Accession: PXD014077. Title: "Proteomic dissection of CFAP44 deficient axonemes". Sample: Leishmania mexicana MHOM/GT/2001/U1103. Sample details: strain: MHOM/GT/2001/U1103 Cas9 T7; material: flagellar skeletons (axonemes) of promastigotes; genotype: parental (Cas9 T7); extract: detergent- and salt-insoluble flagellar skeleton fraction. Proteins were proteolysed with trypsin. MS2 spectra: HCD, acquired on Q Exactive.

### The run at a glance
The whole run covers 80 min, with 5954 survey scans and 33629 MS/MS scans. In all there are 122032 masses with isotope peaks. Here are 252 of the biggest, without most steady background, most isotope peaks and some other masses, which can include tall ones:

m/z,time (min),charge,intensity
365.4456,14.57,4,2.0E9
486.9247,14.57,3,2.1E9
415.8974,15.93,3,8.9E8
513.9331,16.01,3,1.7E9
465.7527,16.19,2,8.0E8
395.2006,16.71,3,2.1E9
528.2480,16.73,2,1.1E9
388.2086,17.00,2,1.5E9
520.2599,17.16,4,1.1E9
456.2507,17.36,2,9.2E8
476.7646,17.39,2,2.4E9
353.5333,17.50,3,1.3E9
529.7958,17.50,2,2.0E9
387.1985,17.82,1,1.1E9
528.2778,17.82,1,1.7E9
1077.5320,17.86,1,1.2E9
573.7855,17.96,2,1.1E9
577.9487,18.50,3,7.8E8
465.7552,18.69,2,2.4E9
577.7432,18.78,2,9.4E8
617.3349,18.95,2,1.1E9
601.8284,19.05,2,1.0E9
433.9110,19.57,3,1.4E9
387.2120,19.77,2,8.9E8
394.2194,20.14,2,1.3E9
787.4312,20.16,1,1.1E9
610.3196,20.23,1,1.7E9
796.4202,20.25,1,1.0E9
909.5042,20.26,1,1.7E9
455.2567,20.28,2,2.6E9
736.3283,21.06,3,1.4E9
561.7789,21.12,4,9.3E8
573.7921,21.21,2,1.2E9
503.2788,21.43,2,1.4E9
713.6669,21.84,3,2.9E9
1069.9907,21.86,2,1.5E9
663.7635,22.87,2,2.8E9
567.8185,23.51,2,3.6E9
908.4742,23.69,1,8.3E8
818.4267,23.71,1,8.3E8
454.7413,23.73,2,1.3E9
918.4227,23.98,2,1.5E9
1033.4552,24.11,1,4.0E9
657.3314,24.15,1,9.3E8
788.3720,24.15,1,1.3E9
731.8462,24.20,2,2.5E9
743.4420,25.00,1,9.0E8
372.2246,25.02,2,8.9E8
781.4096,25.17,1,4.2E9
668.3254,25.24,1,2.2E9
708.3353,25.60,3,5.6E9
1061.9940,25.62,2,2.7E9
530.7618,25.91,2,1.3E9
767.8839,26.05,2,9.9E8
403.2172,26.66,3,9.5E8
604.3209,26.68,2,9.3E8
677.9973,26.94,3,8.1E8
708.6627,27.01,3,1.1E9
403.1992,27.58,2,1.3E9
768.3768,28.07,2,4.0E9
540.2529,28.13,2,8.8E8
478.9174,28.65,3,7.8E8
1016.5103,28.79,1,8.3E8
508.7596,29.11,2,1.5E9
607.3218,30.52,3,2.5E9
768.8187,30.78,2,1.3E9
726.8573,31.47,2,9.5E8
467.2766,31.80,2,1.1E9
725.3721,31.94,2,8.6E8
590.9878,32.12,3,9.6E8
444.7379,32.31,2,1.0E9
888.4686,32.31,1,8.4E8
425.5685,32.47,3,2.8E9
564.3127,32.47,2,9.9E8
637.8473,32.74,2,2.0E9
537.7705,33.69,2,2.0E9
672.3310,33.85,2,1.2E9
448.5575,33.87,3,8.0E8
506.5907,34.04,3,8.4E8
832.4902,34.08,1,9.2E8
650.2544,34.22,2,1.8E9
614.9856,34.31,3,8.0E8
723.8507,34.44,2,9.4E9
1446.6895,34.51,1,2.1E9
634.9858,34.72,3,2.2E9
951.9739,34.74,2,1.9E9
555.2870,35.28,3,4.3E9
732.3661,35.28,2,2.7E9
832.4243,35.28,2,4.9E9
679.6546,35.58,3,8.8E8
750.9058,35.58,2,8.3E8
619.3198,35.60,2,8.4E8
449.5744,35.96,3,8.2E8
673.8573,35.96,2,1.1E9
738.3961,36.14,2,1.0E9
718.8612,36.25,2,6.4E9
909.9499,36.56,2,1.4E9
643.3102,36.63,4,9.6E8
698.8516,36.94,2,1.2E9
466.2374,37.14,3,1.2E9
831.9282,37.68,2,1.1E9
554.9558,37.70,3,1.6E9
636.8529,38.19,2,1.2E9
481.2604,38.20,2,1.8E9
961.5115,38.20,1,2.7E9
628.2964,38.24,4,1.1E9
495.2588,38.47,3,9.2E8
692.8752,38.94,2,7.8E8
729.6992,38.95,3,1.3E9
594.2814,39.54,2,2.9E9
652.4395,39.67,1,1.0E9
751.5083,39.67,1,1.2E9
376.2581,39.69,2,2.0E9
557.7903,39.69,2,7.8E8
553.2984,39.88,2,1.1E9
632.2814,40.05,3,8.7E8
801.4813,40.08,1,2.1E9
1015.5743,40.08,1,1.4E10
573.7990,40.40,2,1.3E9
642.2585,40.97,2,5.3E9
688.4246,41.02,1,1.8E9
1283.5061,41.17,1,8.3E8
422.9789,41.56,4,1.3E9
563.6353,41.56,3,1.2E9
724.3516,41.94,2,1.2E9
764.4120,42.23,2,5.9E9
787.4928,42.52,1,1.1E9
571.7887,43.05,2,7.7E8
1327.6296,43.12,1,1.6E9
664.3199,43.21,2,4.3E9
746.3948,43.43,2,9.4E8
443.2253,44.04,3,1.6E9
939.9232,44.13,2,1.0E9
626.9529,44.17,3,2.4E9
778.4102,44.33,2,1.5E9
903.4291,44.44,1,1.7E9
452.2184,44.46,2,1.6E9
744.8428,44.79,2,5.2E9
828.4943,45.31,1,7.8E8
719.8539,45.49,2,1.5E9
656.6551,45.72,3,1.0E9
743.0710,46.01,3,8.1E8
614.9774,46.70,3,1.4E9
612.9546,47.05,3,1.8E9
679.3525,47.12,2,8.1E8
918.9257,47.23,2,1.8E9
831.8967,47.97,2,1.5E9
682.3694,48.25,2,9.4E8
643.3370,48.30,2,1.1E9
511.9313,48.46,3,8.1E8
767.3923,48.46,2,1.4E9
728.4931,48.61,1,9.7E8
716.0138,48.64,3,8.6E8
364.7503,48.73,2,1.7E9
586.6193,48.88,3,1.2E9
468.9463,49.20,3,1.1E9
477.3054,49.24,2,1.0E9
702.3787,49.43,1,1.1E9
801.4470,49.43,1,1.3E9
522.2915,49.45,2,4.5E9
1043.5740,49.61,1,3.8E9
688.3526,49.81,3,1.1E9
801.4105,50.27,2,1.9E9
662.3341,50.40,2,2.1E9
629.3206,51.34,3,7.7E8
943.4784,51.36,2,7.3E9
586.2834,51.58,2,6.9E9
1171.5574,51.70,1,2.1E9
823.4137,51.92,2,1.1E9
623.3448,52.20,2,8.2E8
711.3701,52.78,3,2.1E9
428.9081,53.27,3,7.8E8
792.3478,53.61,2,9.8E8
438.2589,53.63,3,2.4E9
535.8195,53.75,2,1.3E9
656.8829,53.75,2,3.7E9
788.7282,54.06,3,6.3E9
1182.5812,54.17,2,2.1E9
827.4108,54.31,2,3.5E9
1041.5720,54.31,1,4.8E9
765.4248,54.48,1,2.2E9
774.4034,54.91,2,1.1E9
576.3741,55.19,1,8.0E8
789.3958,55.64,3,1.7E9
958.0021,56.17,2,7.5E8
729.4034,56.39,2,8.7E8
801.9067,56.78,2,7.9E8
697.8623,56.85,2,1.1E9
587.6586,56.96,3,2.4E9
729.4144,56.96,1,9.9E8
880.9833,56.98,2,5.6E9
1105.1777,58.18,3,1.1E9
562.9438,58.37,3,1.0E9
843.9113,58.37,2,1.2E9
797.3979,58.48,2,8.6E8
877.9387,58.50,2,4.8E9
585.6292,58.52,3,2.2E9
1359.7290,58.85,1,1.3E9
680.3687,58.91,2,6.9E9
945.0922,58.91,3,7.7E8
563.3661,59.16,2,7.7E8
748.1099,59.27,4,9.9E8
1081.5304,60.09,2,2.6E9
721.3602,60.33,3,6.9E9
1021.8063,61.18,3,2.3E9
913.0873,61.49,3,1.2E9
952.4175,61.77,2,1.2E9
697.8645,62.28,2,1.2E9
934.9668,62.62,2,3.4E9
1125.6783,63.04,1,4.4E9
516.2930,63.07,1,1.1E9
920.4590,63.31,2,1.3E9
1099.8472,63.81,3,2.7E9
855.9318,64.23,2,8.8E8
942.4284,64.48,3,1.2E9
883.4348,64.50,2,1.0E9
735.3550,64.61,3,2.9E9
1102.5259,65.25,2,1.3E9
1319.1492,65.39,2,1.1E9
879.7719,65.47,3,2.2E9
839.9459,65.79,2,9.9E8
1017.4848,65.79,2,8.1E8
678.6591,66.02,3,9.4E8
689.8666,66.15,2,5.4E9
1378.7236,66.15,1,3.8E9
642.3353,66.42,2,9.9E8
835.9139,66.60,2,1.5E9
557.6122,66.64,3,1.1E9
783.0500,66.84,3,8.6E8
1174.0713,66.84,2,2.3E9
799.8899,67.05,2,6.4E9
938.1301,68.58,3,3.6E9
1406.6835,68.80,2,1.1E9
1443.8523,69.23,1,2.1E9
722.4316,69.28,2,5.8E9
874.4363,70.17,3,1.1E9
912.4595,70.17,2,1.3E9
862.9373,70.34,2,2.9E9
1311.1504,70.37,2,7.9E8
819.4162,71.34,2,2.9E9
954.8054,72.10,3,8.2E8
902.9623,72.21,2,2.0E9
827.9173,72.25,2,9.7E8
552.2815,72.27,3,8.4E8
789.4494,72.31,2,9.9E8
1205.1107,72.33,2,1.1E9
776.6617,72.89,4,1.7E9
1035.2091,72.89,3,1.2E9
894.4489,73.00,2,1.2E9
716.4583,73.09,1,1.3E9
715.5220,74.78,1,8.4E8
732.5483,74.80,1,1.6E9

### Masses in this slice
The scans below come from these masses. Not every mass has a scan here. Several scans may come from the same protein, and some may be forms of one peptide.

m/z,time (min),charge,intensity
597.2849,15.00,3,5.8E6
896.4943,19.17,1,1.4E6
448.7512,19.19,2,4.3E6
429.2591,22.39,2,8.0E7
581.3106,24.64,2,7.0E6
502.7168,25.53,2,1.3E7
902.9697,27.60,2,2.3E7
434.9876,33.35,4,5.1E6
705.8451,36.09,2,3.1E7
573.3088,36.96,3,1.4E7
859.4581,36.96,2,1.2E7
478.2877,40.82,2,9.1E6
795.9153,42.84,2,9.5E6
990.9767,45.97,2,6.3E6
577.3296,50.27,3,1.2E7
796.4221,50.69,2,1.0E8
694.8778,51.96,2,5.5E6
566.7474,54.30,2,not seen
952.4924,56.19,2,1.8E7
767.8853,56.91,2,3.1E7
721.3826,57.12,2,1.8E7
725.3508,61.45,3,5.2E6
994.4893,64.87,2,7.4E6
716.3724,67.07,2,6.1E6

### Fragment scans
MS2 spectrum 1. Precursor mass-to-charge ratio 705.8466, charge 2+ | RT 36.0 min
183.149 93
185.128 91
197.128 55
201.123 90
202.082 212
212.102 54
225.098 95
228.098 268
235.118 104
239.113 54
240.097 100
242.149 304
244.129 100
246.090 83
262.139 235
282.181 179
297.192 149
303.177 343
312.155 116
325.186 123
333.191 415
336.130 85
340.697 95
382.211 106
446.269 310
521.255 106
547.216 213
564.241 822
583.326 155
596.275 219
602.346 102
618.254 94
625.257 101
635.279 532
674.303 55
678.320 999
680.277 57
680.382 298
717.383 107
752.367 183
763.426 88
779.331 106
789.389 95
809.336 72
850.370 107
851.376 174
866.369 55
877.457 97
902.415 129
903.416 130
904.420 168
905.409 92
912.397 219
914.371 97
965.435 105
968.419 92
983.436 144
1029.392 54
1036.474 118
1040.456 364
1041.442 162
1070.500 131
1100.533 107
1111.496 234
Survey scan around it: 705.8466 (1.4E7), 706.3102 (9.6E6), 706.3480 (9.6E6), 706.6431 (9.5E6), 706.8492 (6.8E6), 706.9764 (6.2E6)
Proposed peptide: [Acetyl]-ANIDTHDGVALDK, fairly confident
Peak identities: 228.098 = b2; 244.129 = y2-H2O; 262.139 = y2; 446.269 = y4; 602.346 = y6; 717.383 = y7; 809.336 = b7; 866.369 = b8; 965.435 = b9; 1036.474 = b10; 1070.500 = y10
Likely interfering peptide: VSLAGAC[Carbamidomethyl]GVGGYGSR, charge 2, m/z 705.84; its peaks: 752.367 = y8; 912.397 = y9; 983.436 = y10; 1040.456 = y11; 1111.496 = y12

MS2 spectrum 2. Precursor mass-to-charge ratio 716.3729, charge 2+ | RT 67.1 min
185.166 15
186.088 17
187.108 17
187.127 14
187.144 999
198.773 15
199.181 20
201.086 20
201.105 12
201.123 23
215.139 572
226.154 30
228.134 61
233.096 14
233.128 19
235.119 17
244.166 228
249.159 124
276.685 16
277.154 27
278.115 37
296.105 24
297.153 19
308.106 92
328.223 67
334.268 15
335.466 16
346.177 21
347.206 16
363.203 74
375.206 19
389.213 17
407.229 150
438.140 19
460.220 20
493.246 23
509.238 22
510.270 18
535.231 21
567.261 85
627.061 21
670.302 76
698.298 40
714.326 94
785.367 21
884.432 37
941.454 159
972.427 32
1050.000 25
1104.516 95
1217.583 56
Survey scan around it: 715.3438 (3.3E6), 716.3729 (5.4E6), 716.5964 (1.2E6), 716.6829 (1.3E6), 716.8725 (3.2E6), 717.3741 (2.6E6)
Proposed peptide: TLLYGGIFC[Carbamidomethyl]YPK, confident
Peak identities: 187.144 = a2; 215.139 = b2; 226.154 = y2-H2O; 228.134 = GGI internal; 244.166 = y2; 249.159 = LY-CO internal; 277.154 = LY internal; 278.115 = YGG internal; 308.106 = FC[Carbamidomethyl] internal; 328.223 = b3; 407.229 = y3; 567.261 = y4; 714.326 = y5; 884.432 = y7; 941.454 = y8; 1104.516 = y9

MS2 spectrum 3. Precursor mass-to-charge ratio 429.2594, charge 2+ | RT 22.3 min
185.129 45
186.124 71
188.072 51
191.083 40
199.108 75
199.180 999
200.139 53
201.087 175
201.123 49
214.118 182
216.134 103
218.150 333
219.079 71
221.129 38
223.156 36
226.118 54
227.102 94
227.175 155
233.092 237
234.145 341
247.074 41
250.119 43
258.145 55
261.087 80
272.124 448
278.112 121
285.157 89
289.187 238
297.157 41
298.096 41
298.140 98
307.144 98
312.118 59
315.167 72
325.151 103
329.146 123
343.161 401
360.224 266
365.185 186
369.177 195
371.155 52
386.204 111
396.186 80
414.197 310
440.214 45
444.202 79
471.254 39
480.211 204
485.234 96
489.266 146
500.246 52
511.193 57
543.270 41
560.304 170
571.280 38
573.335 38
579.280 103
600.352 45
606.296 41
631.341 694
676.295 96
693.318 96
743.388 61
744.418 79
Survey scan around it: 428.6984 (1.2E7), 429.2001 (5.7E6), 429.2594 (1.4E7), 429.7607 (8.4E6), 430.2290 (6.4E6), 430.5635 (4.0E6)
Proposed peptide: LIAAEAAAK, confident
Peak identities: 199.180 = a2; 200.139 = y2-H2O; 201.123 = y2-NH3; 214.118 = AAA internal; 218.150 = y2; 227.175 = b2; 272.124 = AAE internal; 289.187 = y3; 343.161 = AAEA internal; 360.224 = y4; 471.254 = y5-H2O; 489.266 = y5; 560.304 = y6; 631.341 = y7; 744.418 = y8
Likely interfering peptide: YNVDMSK, charge 2, m/z 428.70; its peaks: 234.145 = y2; 278.112 = b2; 365.185 = y3; 480.211 = y4; 579.280 = y5; 693.318 = y6

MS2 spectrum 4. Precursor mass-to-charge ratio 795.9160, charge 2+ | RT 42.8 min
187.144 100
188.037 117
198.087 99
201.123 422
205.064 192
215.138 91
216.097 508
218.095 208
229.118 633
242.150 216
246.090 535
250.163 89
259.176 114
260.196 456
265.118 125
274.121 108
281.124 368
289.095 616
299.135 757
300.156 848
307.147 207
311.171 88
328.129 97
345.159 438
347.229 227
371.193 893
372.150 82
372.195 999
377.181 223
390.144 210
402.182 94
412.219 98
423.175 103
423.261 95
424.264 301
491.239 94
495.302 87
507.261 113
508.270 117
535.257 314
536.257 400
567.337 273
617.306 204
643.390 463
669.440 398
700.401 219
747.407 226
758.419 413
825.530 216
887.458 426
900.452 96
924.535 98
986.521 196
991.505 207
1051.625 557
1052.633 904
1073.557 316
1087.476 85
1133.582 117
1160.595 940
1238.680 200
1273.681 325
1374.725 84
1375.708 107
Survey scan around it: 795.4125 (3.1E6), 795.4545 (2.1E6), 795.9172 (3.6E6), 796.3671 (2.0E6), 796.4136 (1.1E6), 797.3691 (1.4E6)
Proposed peptide: NTTISSVEDANAVIR with an M+1 precursor, confident
Peak identities: 198.087 = b2-H2O; 216.097 = b2; 299.135 = b3-H2O; 371.193 = y7-NH3++; 372.150 = DANA internal; 412.219 = b4-H2O; 643.390 = y6; 758.419 = y7; 887.458 = y8; 986.521 = y9; 1073.557 = y10; 1160.595 = y11; 1273.681 = y12; 1374.725 = y13

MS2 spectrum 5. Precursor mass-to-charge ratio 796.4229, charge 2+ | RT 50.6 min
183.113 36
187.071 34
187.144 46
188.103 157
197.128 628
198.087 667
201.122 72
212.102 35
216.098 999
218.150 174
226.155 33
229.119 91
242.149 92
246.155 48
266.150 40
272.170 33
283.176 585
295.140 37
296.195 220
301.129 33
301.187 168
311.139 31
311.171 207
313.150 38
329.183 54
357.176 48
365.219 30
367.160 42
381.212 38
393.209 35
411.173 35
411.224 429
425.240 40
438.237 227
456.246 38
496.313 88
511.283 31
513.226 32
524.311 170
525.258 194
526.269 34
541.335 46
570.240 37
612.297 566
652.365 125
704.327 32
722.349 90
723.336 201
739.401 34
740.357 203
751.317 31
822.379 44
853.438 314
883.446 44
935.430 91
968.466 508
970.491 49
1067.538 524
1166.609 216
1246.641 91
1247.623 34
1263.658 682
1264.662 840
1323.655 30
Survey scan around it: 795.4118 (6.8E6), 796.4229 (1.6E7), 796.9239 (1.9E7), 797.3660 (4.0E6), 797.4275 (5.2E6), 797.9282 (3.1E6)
Proposed peptide: GGTLPVVDLQSSGYAK, confident
Peak identities: 188.103 = a3; 197.128 = PV internal; 198.087 = b3-H2O; 201.122 = y2-NH3; 216.098 = b3; 218.150 = y2; 229.119 = DL internal; 242.149 = LQ internal; 296.195 = PVV internal; 301.187 = a4; 311.171 = b4-H2O; 329.183 = b4; 357.176 = DLQ internal; 381.212 = y3; 411.224 = PVVD internal; 438.237 = y4; 456.246 = VDLQ internal; 524.311 = PVVDL internal; 525.258 = y5; 612.297 = y6; 652.365 = PVVDLQ internal; 722.349 = y7-H2O; 723.336 = y7-NH3; 739.401 = b8; 740.357 = y7; 853.438 = y8; 968.466 = y9; 1067.538 = y10; 1166.609 = y11; 1246.641 = y12-NH3; 1263.658 = y12; 1264.662 = y12 13C

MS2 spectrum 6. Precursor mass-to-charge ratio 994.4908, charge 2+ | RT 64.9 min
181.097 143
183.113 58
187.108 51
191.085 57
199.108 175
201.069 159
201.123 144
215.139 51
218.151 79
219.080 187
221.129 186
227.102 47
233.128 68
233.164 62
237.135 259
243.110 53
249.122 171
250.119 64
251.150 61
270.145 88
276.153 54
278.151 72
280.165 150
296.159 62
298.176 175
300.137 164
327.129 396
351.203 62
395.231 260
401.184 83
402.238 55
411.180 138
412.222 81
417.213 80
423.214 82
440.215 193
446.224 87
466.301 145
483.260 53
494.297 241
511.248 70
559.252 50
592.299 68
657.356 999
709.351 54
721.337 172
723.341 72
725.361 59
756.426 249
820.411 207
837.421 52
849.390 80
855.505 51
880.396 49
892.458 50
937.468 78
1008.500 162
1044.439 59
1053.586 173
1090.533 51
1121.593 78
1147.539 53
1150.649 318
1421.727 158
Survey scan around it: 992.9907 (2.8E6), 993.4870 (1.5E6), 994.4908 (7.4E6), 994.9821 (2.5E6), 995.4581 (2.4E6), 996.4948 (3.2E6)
Proposed peptide: unknown

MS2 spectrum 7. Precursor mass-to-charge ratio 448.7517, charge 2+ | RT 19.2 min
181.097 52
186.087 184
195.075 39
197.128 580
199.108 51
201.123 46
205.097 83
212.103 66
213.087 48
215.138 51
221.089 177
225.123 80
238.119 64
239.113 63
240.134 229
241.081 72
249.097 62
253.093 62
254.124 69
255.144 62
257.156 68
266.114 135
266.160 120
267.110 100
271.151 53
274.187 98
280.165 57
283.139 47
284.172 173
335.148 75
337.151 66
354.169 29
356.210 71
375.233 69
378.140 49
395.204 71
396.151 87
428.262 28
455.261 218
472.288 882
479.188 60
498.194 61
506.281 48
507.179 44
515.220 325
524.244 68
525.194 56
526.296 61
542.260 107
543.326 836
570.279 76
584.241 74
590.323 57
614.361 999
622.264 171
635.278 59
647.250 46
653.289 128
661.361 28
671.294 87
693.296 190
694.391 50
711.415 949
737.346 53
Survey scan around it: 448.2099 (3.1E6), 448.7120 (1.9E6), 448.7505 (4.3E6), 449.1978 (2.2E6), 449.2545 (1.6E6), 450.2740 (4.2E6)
Proposed peptide: ANPAAPTVR, confident
Peak identities: 181.097 = PT-H2O internal; 186.087 = b2; 199.108 = PT internal; 201.123 = TV internal; 212.103 = NP internal; 240.134 = PAA internal; 255.144 = a3; 266.114 = b3-NH3; 274.187 = y2; 283.139 = b3; 337.151 = b4-NH3; 356.210 = y7++; 375.233 = y3; 455.261 = y4-NH3; 472.288 = y4; 526.296 = y5-NH3; 543.326 = y5; 614.361 = y6; 694.391 = y7-NH3; 711.415 = y7

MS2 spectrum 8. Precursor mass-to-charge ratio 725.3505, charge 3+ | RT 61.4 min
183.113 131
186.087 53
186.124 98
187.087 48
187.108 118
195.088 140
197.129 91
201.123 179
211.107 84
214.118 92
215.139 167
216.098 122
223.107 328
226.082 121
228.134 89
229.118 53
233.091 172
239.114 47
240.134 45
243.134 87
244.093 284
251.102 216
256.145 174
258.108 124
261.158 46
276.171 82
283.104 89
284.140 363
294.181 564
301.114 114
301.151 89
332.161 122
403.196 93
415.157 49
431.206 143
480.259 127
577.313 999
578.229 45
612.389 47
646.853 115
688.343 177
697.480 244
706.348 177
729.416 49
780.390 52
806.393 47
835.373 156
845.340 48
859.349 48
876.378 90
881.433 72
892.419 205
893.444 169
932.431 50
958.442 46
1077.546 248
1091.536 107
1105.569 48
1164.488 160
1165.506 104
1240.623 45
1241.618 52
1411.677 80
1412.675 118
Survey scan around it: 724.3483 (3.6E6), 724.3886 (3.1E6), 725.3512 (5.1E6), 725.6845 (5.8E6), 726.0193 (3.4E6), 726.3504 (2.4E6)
Proposed peptide: GIYSVNEGNYGKWEPWFK, fairly confident
Peak identities: 276.171 = y2-H2O; 283.104 = NEG-H2O internal; 294.181 = y2; 301.114 = NEG internal; 301.151 = SVN internal; 403.196 = b4-H2O; 415.157 = NEGN internal; 431.206 = PWF internal; 480.259 = y3; 577.313 = y4; 688.343 = y5-H2O; 706.348 = y5; 932.431 = b16-NH3++; 1077.546 = y8; 1240.623 = y9; 1241.618 = y9 13C; 1411.677 = y11; 1412.675 = y11 13C

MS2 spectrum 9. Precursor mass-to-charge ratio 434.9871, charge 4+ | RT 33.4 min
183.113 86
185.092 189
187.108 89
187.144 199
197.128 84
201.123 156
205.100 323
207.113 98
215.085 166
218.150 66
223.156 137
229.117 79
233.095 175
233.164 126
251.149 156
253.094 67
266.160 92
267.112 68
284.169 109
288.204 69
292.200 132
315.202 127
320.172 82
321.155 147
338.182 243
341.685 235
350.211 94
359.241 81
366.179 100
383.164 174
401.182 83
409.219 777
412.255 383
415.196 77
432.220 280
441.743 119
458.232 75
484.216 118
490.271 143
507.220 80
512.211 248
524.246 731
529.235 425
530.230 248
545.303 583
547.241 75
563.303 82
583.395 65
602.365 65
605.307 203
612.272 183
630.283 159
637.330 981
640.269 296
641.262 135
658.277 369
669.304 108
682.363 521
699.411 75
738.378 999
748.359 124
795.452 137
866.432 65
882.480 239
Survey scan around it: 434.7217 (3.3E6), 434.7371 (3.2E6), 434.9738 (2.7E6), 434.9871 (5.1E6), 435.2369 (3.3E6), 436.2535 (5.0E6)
Proposed peptide: unassigned

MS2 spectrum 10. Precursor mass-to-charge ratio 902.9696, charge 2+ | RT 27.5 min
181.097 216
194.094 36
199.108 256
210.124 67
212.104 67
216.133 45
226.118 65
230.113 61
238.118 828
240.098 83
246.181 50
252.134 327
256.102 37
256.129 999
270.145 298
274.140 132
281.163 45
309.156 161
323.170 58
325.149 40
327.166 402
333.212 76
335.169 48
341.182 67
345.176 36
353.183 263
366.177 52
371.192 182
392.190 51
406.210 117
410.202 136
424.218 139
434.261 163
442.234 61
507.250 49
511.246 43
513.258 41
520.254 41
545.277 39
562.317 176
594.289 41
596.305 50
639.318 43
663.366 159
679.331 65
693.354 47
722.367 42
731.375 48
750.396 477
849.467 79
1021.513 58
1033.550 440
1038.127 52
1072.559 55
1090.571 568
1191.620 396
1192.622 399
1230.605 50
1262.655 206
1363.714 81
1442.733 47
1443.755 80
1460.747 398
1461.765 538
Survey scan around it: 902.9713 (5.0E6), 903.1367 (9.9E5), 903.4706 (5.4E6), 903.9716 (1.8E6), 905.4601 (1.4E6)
Proposed peptide: ATTAPTATGPSVSTGATSVK, confident
Peak identities: 181.097 = PT-H2O internal; 199.108 = PT internal; 212.104 = ATG-H2O internal; 230.113 = ATG internal; 246.181 = y2; 252.134 = TAP-H2O internal; 256.129 = b3-H2O; 270.145 = TAP internal; 274.140 = b3; 327.166 = b4-H2O; 333.212 = y3; 341.182 = APTA internal; 345.176 = b4; 371.192 = TTAP internal; 424.218 = b5-H2O; 434.261 = y4; 442.234 = b5; 562.317 = y6; 663.366 = y7; 722.367 = y16-NH3++; 750.396 = y8; 849.467 = y9; 1033.550 = y11; 1072.559 = y12-H2O; 1090.571 = y12; 1191.620 = y13; 1192.622 = y13 13C; 1262.655 = y14; 1363.714 = y15; 1442.733 = y16-H2O; 1460.747 = y16

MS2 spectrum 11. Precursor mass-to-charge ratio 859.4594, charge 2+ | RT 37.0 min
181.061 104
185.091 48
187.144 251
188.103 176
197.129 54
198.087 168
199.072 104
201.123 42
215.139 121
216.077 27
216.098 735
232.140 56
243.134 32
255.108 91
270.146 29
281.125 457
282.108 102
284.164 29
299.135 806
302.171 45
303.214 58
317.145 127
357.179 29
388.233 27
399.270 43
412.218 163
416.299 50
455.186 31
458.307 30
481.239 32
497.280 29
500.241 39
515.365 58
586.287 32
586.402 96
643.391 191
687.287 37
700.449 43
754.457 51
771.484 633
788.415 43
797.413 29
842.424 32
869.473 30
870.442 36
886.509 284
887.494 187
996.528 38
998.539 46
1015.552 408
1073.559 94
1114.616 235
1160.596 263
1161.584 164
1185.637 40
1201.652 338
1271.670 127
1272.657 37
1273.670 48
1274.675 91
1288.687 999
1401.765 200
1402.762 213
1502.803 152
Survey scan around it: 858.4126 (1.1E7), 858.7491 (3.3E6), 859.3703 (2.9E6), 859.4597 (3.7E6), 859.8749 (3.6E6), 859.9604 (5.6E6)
Proposed peptide: NTTISSVEDANAVIRK, confident
Peak identities: 187.144 = TI-CO internal; 188.103 = a2; 197.129 = TI-H2O internal; 198.087 = b2-H2O; 199.072 = b2-NH3; 201.123 = IS internal; 215.139 = TI internal; 216.098 = b2; 299.135 = b3-H2O; 302.171 = TIS internal; 303.214 = y2; 317.145 = b3; 399.270 = y3-NH3; 412.218 = b4-H2O; 416.299 = y3; 500.241 = b5-NH3; 515.365 = y4; 586.287 = b6-H2O; 586.402 = y5; 700.449 = y6; 754.457 = y7-NH3; 771.484 = y7; 869.473 = y8-NH3; 886.509 = y8; 1015.552 = y9; 1114.616 = y10; 1201.652 = y11; 1271.670 = y12-NH3; 1288.687 = y12; 1401.765 = y13; 1402.762 = y13 13C; 1502.803 = y14

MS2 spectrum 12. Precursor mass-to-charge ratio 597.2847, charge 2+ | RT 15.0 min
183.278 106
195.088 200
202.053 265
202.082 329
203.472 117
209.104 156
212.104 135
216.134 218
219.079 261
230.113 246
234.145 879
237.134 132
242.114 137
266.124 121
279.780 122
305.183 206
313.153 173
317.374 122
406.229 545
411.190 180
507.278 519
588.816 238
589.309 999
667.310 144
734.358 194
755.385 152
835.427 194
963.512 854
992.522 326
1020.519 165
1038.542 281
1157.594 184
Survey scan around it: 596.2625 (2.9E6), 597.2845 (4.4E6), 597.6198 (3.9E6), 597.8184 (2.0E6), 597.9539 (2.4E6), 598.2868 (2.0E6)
Proposed peptide: no peptide assigned

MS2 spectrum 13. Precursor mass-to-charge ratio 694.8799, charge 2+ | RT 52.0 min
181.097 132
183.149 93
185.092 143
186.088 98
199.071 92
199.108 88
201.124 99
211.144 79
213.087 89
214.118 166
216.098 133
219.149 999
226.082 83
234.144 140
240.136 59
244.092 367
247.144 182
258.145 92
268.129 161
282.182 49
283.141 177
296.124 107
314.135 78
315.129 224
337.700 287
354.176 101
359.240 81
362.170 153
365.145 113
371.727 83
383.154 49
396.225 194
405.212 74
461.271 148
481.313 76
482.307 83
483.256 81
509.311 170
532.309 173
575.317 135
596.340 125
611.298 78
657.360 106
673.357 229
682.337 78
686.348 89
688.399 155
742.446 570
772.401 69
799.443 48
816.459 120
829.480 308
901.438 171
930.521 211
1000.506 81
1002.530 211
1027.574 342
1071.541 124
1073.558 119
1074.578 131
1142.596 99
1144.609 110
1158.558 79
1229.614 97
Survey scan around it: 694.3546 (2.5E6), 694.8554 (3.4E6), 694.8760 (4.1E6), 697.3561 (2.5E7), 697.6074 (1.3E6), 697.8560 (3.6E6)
Proposed peptide: FVDPTSPLANISK, fairly confident
Peak identities: 219.149 = a2; 234.144 = y2; 247.144 = b2; 282.182 = PLA internal; 296.124 = DPT-H2O internal; 314.135 = DPT internal; 362.170 = b3; 371.727 = y7++; 396.225 = PLAN internal; 461.271 = y4; 509.311 = PLANI internal; 532.309 = y5; 596.340 = PLANIS internal; 742.446 = y7; 829.480 = y8; 930.521 = y9; 1027.574 = y10; 1142.596 = y11

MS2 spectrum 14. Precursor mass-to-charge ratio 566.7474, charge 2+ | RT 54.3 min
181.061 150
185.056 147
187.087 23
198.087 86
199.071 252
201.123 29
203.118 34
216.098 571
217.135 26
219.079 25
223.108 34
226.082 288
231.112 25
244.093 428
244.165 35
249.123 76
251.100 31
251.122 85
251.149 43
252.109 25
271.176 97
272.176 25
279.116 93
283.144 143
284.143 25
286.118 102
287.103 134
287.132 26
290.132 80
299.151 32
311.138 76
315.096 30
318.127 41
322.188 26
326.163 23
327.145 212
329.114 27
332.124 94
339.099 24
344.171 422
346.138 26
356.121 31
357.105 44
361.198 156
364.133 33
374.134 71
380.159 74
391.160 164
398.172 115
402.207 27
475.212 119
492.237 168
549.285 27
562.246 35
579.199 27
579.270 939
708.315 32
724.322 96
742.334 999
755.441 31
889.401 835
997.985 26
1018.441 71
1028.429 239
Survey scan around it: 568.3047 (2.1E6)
Proposed peptide: NEFYSMWR, confident
Peak identities: 216.098 = a2; 219.079 = SM internal; 226.082 = b2-H2O; 244.093 = b2; 283.144 = FY-CO internal; 290.132 = MW-CO internal; 311.138 = FY internal; 318.127 = MW internal; 344.171 = y2-NH3; 361.198 = y2; 374.134 = b3-NH3; 380.159 = FYS-H2O internal; 391.160 = b3; 398.172 = FYS internal; 475.212 = y3-NH3; 492.237 = y3; 562.246 = y4-NH3; 579.270 = y4; 724.322 = y5-H2O; 742.334 = y5; 889.401 = y6; 1018.441 = y7

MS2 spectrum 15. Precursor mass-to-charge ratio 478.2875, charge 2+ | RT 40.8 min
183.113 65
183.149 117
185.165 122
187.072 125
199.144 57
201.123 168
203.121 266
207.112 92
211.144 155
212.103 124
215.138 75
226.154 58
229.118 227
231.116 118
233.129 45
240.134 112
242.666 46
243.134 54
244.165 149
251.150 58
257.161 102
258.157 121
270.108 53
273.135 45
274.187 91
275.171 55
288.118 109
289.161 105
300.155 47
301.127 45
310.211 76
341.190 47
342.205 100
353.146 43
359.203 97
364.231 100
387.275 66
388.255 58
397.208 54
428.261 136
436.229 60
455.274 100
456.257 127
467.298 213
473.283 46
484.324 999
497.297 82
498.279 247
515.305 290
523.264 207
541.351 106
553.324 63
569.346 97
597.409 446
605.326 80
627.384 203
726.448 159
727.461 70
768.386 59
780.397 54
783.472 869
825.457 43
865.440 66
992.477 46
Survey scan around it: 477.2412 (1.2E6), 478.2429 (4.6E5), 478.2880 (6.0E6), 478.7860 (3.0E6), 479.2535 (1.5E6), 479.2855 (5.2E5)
Proposed peptide: ATGELPLVR, fairly confident
Peak identities: 212.103 = b3-H2O; 242.666 = y4++; 257.161 = y2-NH3; 270.108 = TGE-H2O internal; 274.187 = y2; 288.118 = TGE internal; 300.155 = GEL internal; 310.211 = PLV internal; 387.275 = y3; 397.208 = GELP internal; 467.298 = y4-NH3; 484.324 = y4; 597.409 = y5; 726.448 = y6; 783.472 = y7

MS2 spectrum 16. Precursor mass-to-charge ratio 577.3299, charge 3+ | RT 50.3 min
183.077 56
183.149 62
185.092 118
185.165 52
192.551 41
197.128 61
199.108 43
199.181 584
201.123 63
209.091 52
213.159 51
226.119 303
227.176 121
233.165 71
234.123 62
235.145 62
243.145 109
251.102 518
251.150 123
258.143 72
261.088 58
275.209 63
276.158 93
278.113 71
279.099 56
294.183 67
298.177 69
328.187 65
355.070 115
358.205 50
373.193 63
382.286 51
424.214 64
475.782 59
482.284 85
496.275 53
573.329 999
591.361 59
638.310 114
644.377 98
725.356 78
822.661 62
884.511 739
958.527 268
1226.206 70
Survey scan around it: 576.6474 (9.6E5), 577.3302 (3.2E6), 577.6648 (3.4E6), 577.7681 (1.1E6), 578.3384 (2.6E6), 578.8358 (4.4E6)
Proposed peptide: ILVDYNKPTLPSLEK, leaning
Peak identities: 185.092 = PS internal; 185.165 = LV-CO internal; 199.108 = PT internal; 199.181 = a2; 201.123 = SL internal; 213.159 = LV internal; 227.176 = b2; 243.145 = NK internal; 251.102 = DY-CO internal; 258.143 = y2-H2O; 276.158 = y2; 278.113 = YN internal; 279.099 = DY internal; 298.177 = LPS internal; 328.187 = LVD internal; 496.275 = PTLPS internal; 573.329 = y5; 884.511 = y8

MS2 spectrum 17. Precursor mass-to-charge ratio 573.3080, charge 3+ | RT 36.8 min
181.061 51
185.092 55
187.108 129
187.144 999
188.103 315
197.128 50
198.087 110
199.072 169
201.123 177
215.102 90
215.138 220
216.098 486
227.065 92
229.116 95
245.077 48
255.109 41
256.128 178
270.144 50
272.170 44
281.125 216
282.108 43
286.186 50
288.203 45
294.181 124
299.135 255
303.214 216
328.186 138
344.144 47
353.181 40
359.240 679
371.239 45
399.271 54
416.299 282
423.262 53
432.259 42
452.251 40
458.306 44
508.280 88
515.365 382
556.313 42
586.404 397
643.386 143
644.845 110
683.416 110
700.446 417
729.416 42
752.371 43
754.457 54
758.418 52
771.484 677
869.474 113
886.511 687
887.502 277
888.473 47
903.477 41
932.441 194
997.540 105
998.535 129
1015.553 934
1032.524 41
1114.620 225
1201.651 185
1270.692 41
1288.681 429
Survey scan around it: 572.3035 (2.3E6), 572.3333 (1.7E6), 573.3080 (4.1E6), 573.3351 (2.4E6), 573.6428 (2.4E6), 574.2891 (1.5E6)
Same neutral mass as scan 11, at another charge and at about the same time. Shared peaks include that scan's y5, y6, y7, y8, y9, y10, y11 and y12.
Proposed peptide: NTTISSVEDANAVIRK, confident
Peak identities: 187.108 = SV internal; 187.144 = TI-CO internal; 188.103 = a2; 197.128 = TI-H2O internal; 198.087 = b2-H2O; 199.072 = b2-NH3; 201.123 = IS internal; 215.138 = TI internal; 216.098 = b2; 227.065 = ED-H2O internal; 229.116 = VE internal; 245.077 = ED internal; 286.186 = y2-NH3; 299.135 = b3-H2O; 303.214 = y2; 344.144 = VED internal; 399.271 = y3-NH3; 416.299 = y3; 508.280 = y9++; 515.365 = y4; 586.404 = y5; 644.845 = y12++; 683.416 = y6-NH3; 700.446 = y6; 754.457 = y7-NH3; 771.484 = y7; 886.511 = y8; 997.540 = y9-H2O; 998.535 = y9-NH3; 1015.553 = y9; 1114.620 = y10; 1201.651 = y11; 1288.681 = y12

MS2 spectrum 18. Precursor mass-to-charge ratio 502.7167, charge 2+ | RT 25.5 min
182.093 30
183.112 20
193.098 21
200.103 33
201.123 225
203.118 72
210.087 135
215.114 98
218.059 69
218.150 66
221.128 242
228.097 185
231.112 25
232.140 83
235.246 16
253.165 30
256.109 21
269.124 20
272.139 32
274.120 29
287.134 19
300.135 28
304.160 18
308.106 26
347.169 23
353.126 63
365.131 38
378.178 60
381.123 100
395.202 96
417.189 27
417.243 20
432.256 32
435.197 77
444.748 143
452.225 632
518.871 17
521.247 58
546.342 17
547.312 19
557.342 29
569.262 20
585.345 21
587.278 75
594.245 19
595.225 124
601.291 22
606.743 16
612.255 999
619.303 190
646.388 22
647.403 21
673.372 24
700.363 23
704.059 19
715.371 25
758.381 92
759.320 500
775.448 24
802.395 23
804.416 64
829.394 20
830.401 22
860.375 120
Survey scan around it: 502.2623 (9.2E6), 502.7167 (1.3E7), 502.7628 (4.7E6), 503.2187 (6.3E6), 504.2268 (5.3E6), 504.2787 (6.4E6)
Proposed peptide: GSTFC[Carbamidomethyl]GYGR, confident
Peak identities: 215.114 = y2-NH3; 218.059 = C[Carbamidomethyl]G internal; 228.097 = b3-H2O; 232.140 = y2; 308.106 = FC[Carbamidomethyl] internal; 378.178 = y3-NH3; 381.123 = C[Carbamidomethyl]GY internal; 395.202 = y3; 435.197 = y4-NH3; 452.225 = y4; 595.225 = y5-NH3; 612.255 = y5; 759.320 = y6; 860.375 = y7

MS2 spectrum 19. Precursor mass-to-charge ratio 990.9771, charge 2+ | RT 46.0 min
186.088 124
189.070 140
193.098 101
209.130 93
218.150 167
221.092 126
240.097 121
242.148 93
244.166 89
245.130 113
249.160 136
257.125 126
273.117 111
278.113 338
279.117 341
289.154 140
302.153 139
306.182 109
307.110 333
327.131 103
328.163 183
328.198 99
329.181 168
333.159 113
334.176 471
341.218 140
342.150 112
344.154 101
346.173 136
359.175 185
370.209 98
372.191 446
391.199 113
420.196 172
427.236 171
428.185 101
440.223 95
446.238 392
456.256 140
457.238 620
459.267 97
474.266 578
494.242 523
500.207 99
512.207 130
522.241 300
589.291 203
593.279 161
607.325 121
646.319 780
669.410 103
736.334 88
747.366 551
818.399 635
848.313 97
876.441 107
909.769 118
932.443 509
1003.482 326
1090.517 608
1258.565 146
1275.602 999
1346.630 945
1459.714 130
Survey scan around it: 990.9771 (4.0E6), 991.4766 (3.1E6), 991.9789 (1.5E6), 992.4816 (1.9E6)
Proposed peptide: GMLGYIAGQSANATGDQQAK, confident
Peak identities: 186.088 = GQ internal; 189.070 = b2; 193.098 = GY-CO internal; 218.150 = y2; 221.092 = GY internal; 242.148 = IAG internal; 245.130 = ML internal; 257.125 = QQ internal; 273.117 = GQS internal; 302.153 = b3; 328.163 = QQA internal; 328.198 = y3-H2O; 329.181 = y3-NH3; 334.176 = LGY internal; 344.154 = AGQS internal; 359.175 = b4; 370.209 = IAGQ internal; 456.256 = y4-H2O; 457.238 = y4-NH3; 474.266 = y4; 494.242 = a5; 522.241 = b5; 589.291 = y5; 646.319 = y6; 747.366 = y7; 818.399 = y8; 932.443 = y9; 1003.482 = y10; 1090.517 = y11; 1258.565 = y13-NH3; 1275.602 = y13; 1346.630 = y14; 1459.714 = y15

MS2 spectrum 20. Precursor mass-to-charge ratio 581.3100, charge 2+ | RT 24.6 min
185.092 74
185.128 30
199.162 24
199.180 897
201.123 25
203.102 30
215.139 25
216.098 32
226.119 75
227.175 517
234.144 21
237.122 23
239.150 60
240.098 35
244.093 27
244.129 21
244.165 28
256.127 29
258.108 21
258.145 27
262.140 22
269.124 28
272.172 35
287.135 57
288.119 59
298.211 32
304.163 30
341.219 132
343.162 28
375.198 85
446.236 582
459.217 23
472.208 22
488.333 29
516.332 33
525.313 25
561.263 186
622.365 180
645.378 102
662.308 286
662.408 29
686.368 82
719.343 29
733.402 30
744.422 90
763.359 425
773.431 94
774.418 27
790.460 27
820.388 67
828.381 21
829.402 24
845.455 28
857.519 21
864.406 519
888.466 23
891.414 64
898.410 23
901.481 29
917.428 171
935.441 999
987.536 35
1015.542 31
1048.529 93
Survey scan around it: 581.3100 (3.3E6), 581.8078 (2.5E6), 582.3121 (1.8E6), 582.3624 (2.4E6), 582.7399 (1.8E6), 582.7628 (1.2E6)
Proposed peptide: LLATTTDAAER, confident
Peak identities: 185.092 = TT-H2O internal; 185.128 = LA internal; 199.180 = a2; 203.102 = TT internal; 227.175 = b2; 258.108 = DAA internal; 287.135 = y2-NH3; 288.119 = TDA internal; 298.211 = b3; 304.163 = y2; 375.198 = y3; 446.236 = y4; 459.217 = y9-H2O++; 561.263 = y5; 662.308 = y6; 763.359 = y7; 864.406 = y8; 917.428 = y9-H2O; 935.441 = y9; 1048.529 = y10

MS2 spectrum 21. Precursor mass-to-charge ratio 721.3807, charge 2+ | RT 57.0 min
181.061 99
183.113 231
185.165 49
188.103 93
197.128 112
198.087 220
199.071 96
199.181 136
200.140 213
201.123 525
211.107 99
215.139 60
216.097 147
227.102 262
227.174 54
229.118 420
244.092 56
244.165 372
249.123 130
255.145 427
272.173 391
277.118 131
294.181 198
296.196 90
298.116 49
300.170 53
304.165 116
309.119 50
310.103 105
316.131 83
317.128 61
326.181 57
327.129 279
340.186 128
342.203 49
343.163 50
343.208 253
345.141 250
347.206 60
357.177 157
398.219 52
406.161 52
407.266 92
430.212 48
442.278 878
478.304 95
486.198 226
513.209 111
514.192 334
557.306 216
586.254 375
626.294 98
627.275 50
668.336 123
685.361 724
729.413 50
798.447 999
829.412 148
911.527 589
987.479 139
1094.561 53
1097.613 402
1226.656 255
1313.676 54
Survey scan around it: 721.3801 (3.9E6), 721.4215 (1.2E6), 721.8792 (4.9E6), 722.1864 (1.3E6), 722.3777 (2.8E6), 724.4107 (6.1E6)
Proposed peptide: QSEWLIQDVAPR, fairly confident
Peak identities: 188.103 = a2; 198.087 = b2-H2O; 199.071 = b2-NH3; 199.181 = LI-CO internal; 216.097 = b2; 227.174 = LI internal; 244.092 = QD internal; 255.145 = y2-NH3; 272.173 = y2; 298.116 = EW-H2O internal; 300.170 = WL internal; 316.131 = EW internal; 326.181 = y3-NH3; 327.129 = b3-H2O; 343.163 = QDV internal; 343.208 = y3; 345.141 = b3; 357.177 = IQD internal; 442.278 = y4; 513.209 = b4-H2O; 514.192 = b4-NH3; 557.306 = y5; 626.294 = b5-H2O; 627.275 = b5-NH3; 668.336 = y6-NH3; 685.361 = y6; 798.447 = y7; 911.527 = y8; 1097.613 = y9; 1226.656 = y10; 1313.676 = y11
Likely interfering peptide: AKFEELNMALFK, charge 2, m/z 720.88; its peaks: 200.140 = b2; 294.181 = y2; 347.206 = b3; 407.266 = y3; 478.304 = y4; 1094.561 = y9

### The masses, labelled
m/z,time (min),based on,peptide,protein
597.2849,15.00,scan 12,no label,-
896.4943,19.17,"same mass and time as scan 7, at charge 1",ANPAAPTVR,Squalene monooxygenase (E9API6)
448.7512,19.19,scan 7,ANPAAPTVR,Squalene monooxygenase (E9API6)
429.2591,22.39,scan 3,LIAAEAAAK,Putative 60S ribosomal protein L27A/L29 (E9B6Q4)
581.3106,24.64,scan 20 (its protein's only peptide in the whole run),LLATTTDAAER,Uncharacterized protein (E9B3M3) (rests on one peptide)
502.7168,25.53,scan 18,GSTFC[Carbamidomethyl]GYGR,Putative 60S ribosomal protein L27A/L29 (E9B6Q4)
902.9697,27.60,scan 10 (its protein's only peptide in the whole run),ATTAPTATGPSVSTGATSVK,dolichyl-diphosphooligosaccharide--protein glycotransferase (E9B5Z3) (rests on one peptide)
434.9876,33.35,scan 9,no label,-
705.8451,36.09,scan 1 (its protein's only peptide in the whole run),[Acetyl]-ANIDTHDGVALDK,Uncharacterized protein (E9B6J2) (rests on one peptide)
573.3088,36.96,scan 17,NTTISSVEDANAVIRK,fructose-bisphosphatase (E9AK97)
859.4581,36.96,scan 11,NTTISSVEDANAVIRK,fructose-bisphosphatase (E9AK97)
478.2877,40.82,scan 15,ATGELPLVR,SPRY domain-containing protein (E9AXB0)
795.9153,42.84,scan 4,NTTISSVEDANAVIR with an M+1 precursor,fructose-bisphosphatase (E9AK97)
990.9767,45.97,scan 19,GMLGYIAGQSANATGDQQAK,fructose-bisphosphatase (E9AK97)
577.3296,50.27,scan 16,ILVDYNKPTLPSLEK (uncertain),"Squalene monooxygenase (E9API6), if the peptide is right"
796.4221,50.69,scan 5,GGTLPVVDLQSSGYAK,Putative 60S ribosomal protein L27A/L29 (E9B6Q4)
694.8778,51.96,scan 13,FVDPTSPLANISK,Squalene monooxygenase (E9API6)
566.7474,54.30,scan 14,NEFYSMWR,Squalene monooxygenase (E9API6)
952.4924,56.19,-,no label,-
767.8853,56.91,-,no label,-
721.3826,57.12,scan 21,QSEWLIQDVAPR,Squalene monooxygenase (E9API6)
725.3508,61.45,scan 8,GIYSVNEGNYGKWEPWFK,fructose-bisphosphatase (E9AK97)
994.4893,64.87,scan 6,no label,-
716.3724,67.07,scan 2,TLLYGGIFC[Carbamidomethyl]YPK,fructose-bisphosphatase (E9AK97)

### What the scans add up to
- Scans 2, 4, 8, 11, 17 and 19: 5 peptides of fructose-bisphosphatase (LMXM_04_1160, E9AK97). These scans cover residues 22-41, 113-128, 182-199 and 228-239 of its 320 residues.
- Scans 3, 5 and 18: 3 peptides of Putative 60S ribosomal protein L27A/L29 (LMXM_34_3760, E9B6Q4). These scans cover residues 13-21, 81-89 and 93-108 of its 145 residues.
- Scans 7, 13, 14 and 21: 4 peptides of Squalene monooxygenase (LMXM_13_1620, E9API6). These scans cover residues 197-205, 293-304 and 528-548 of its 569 residues. Scan 16 may belong here too.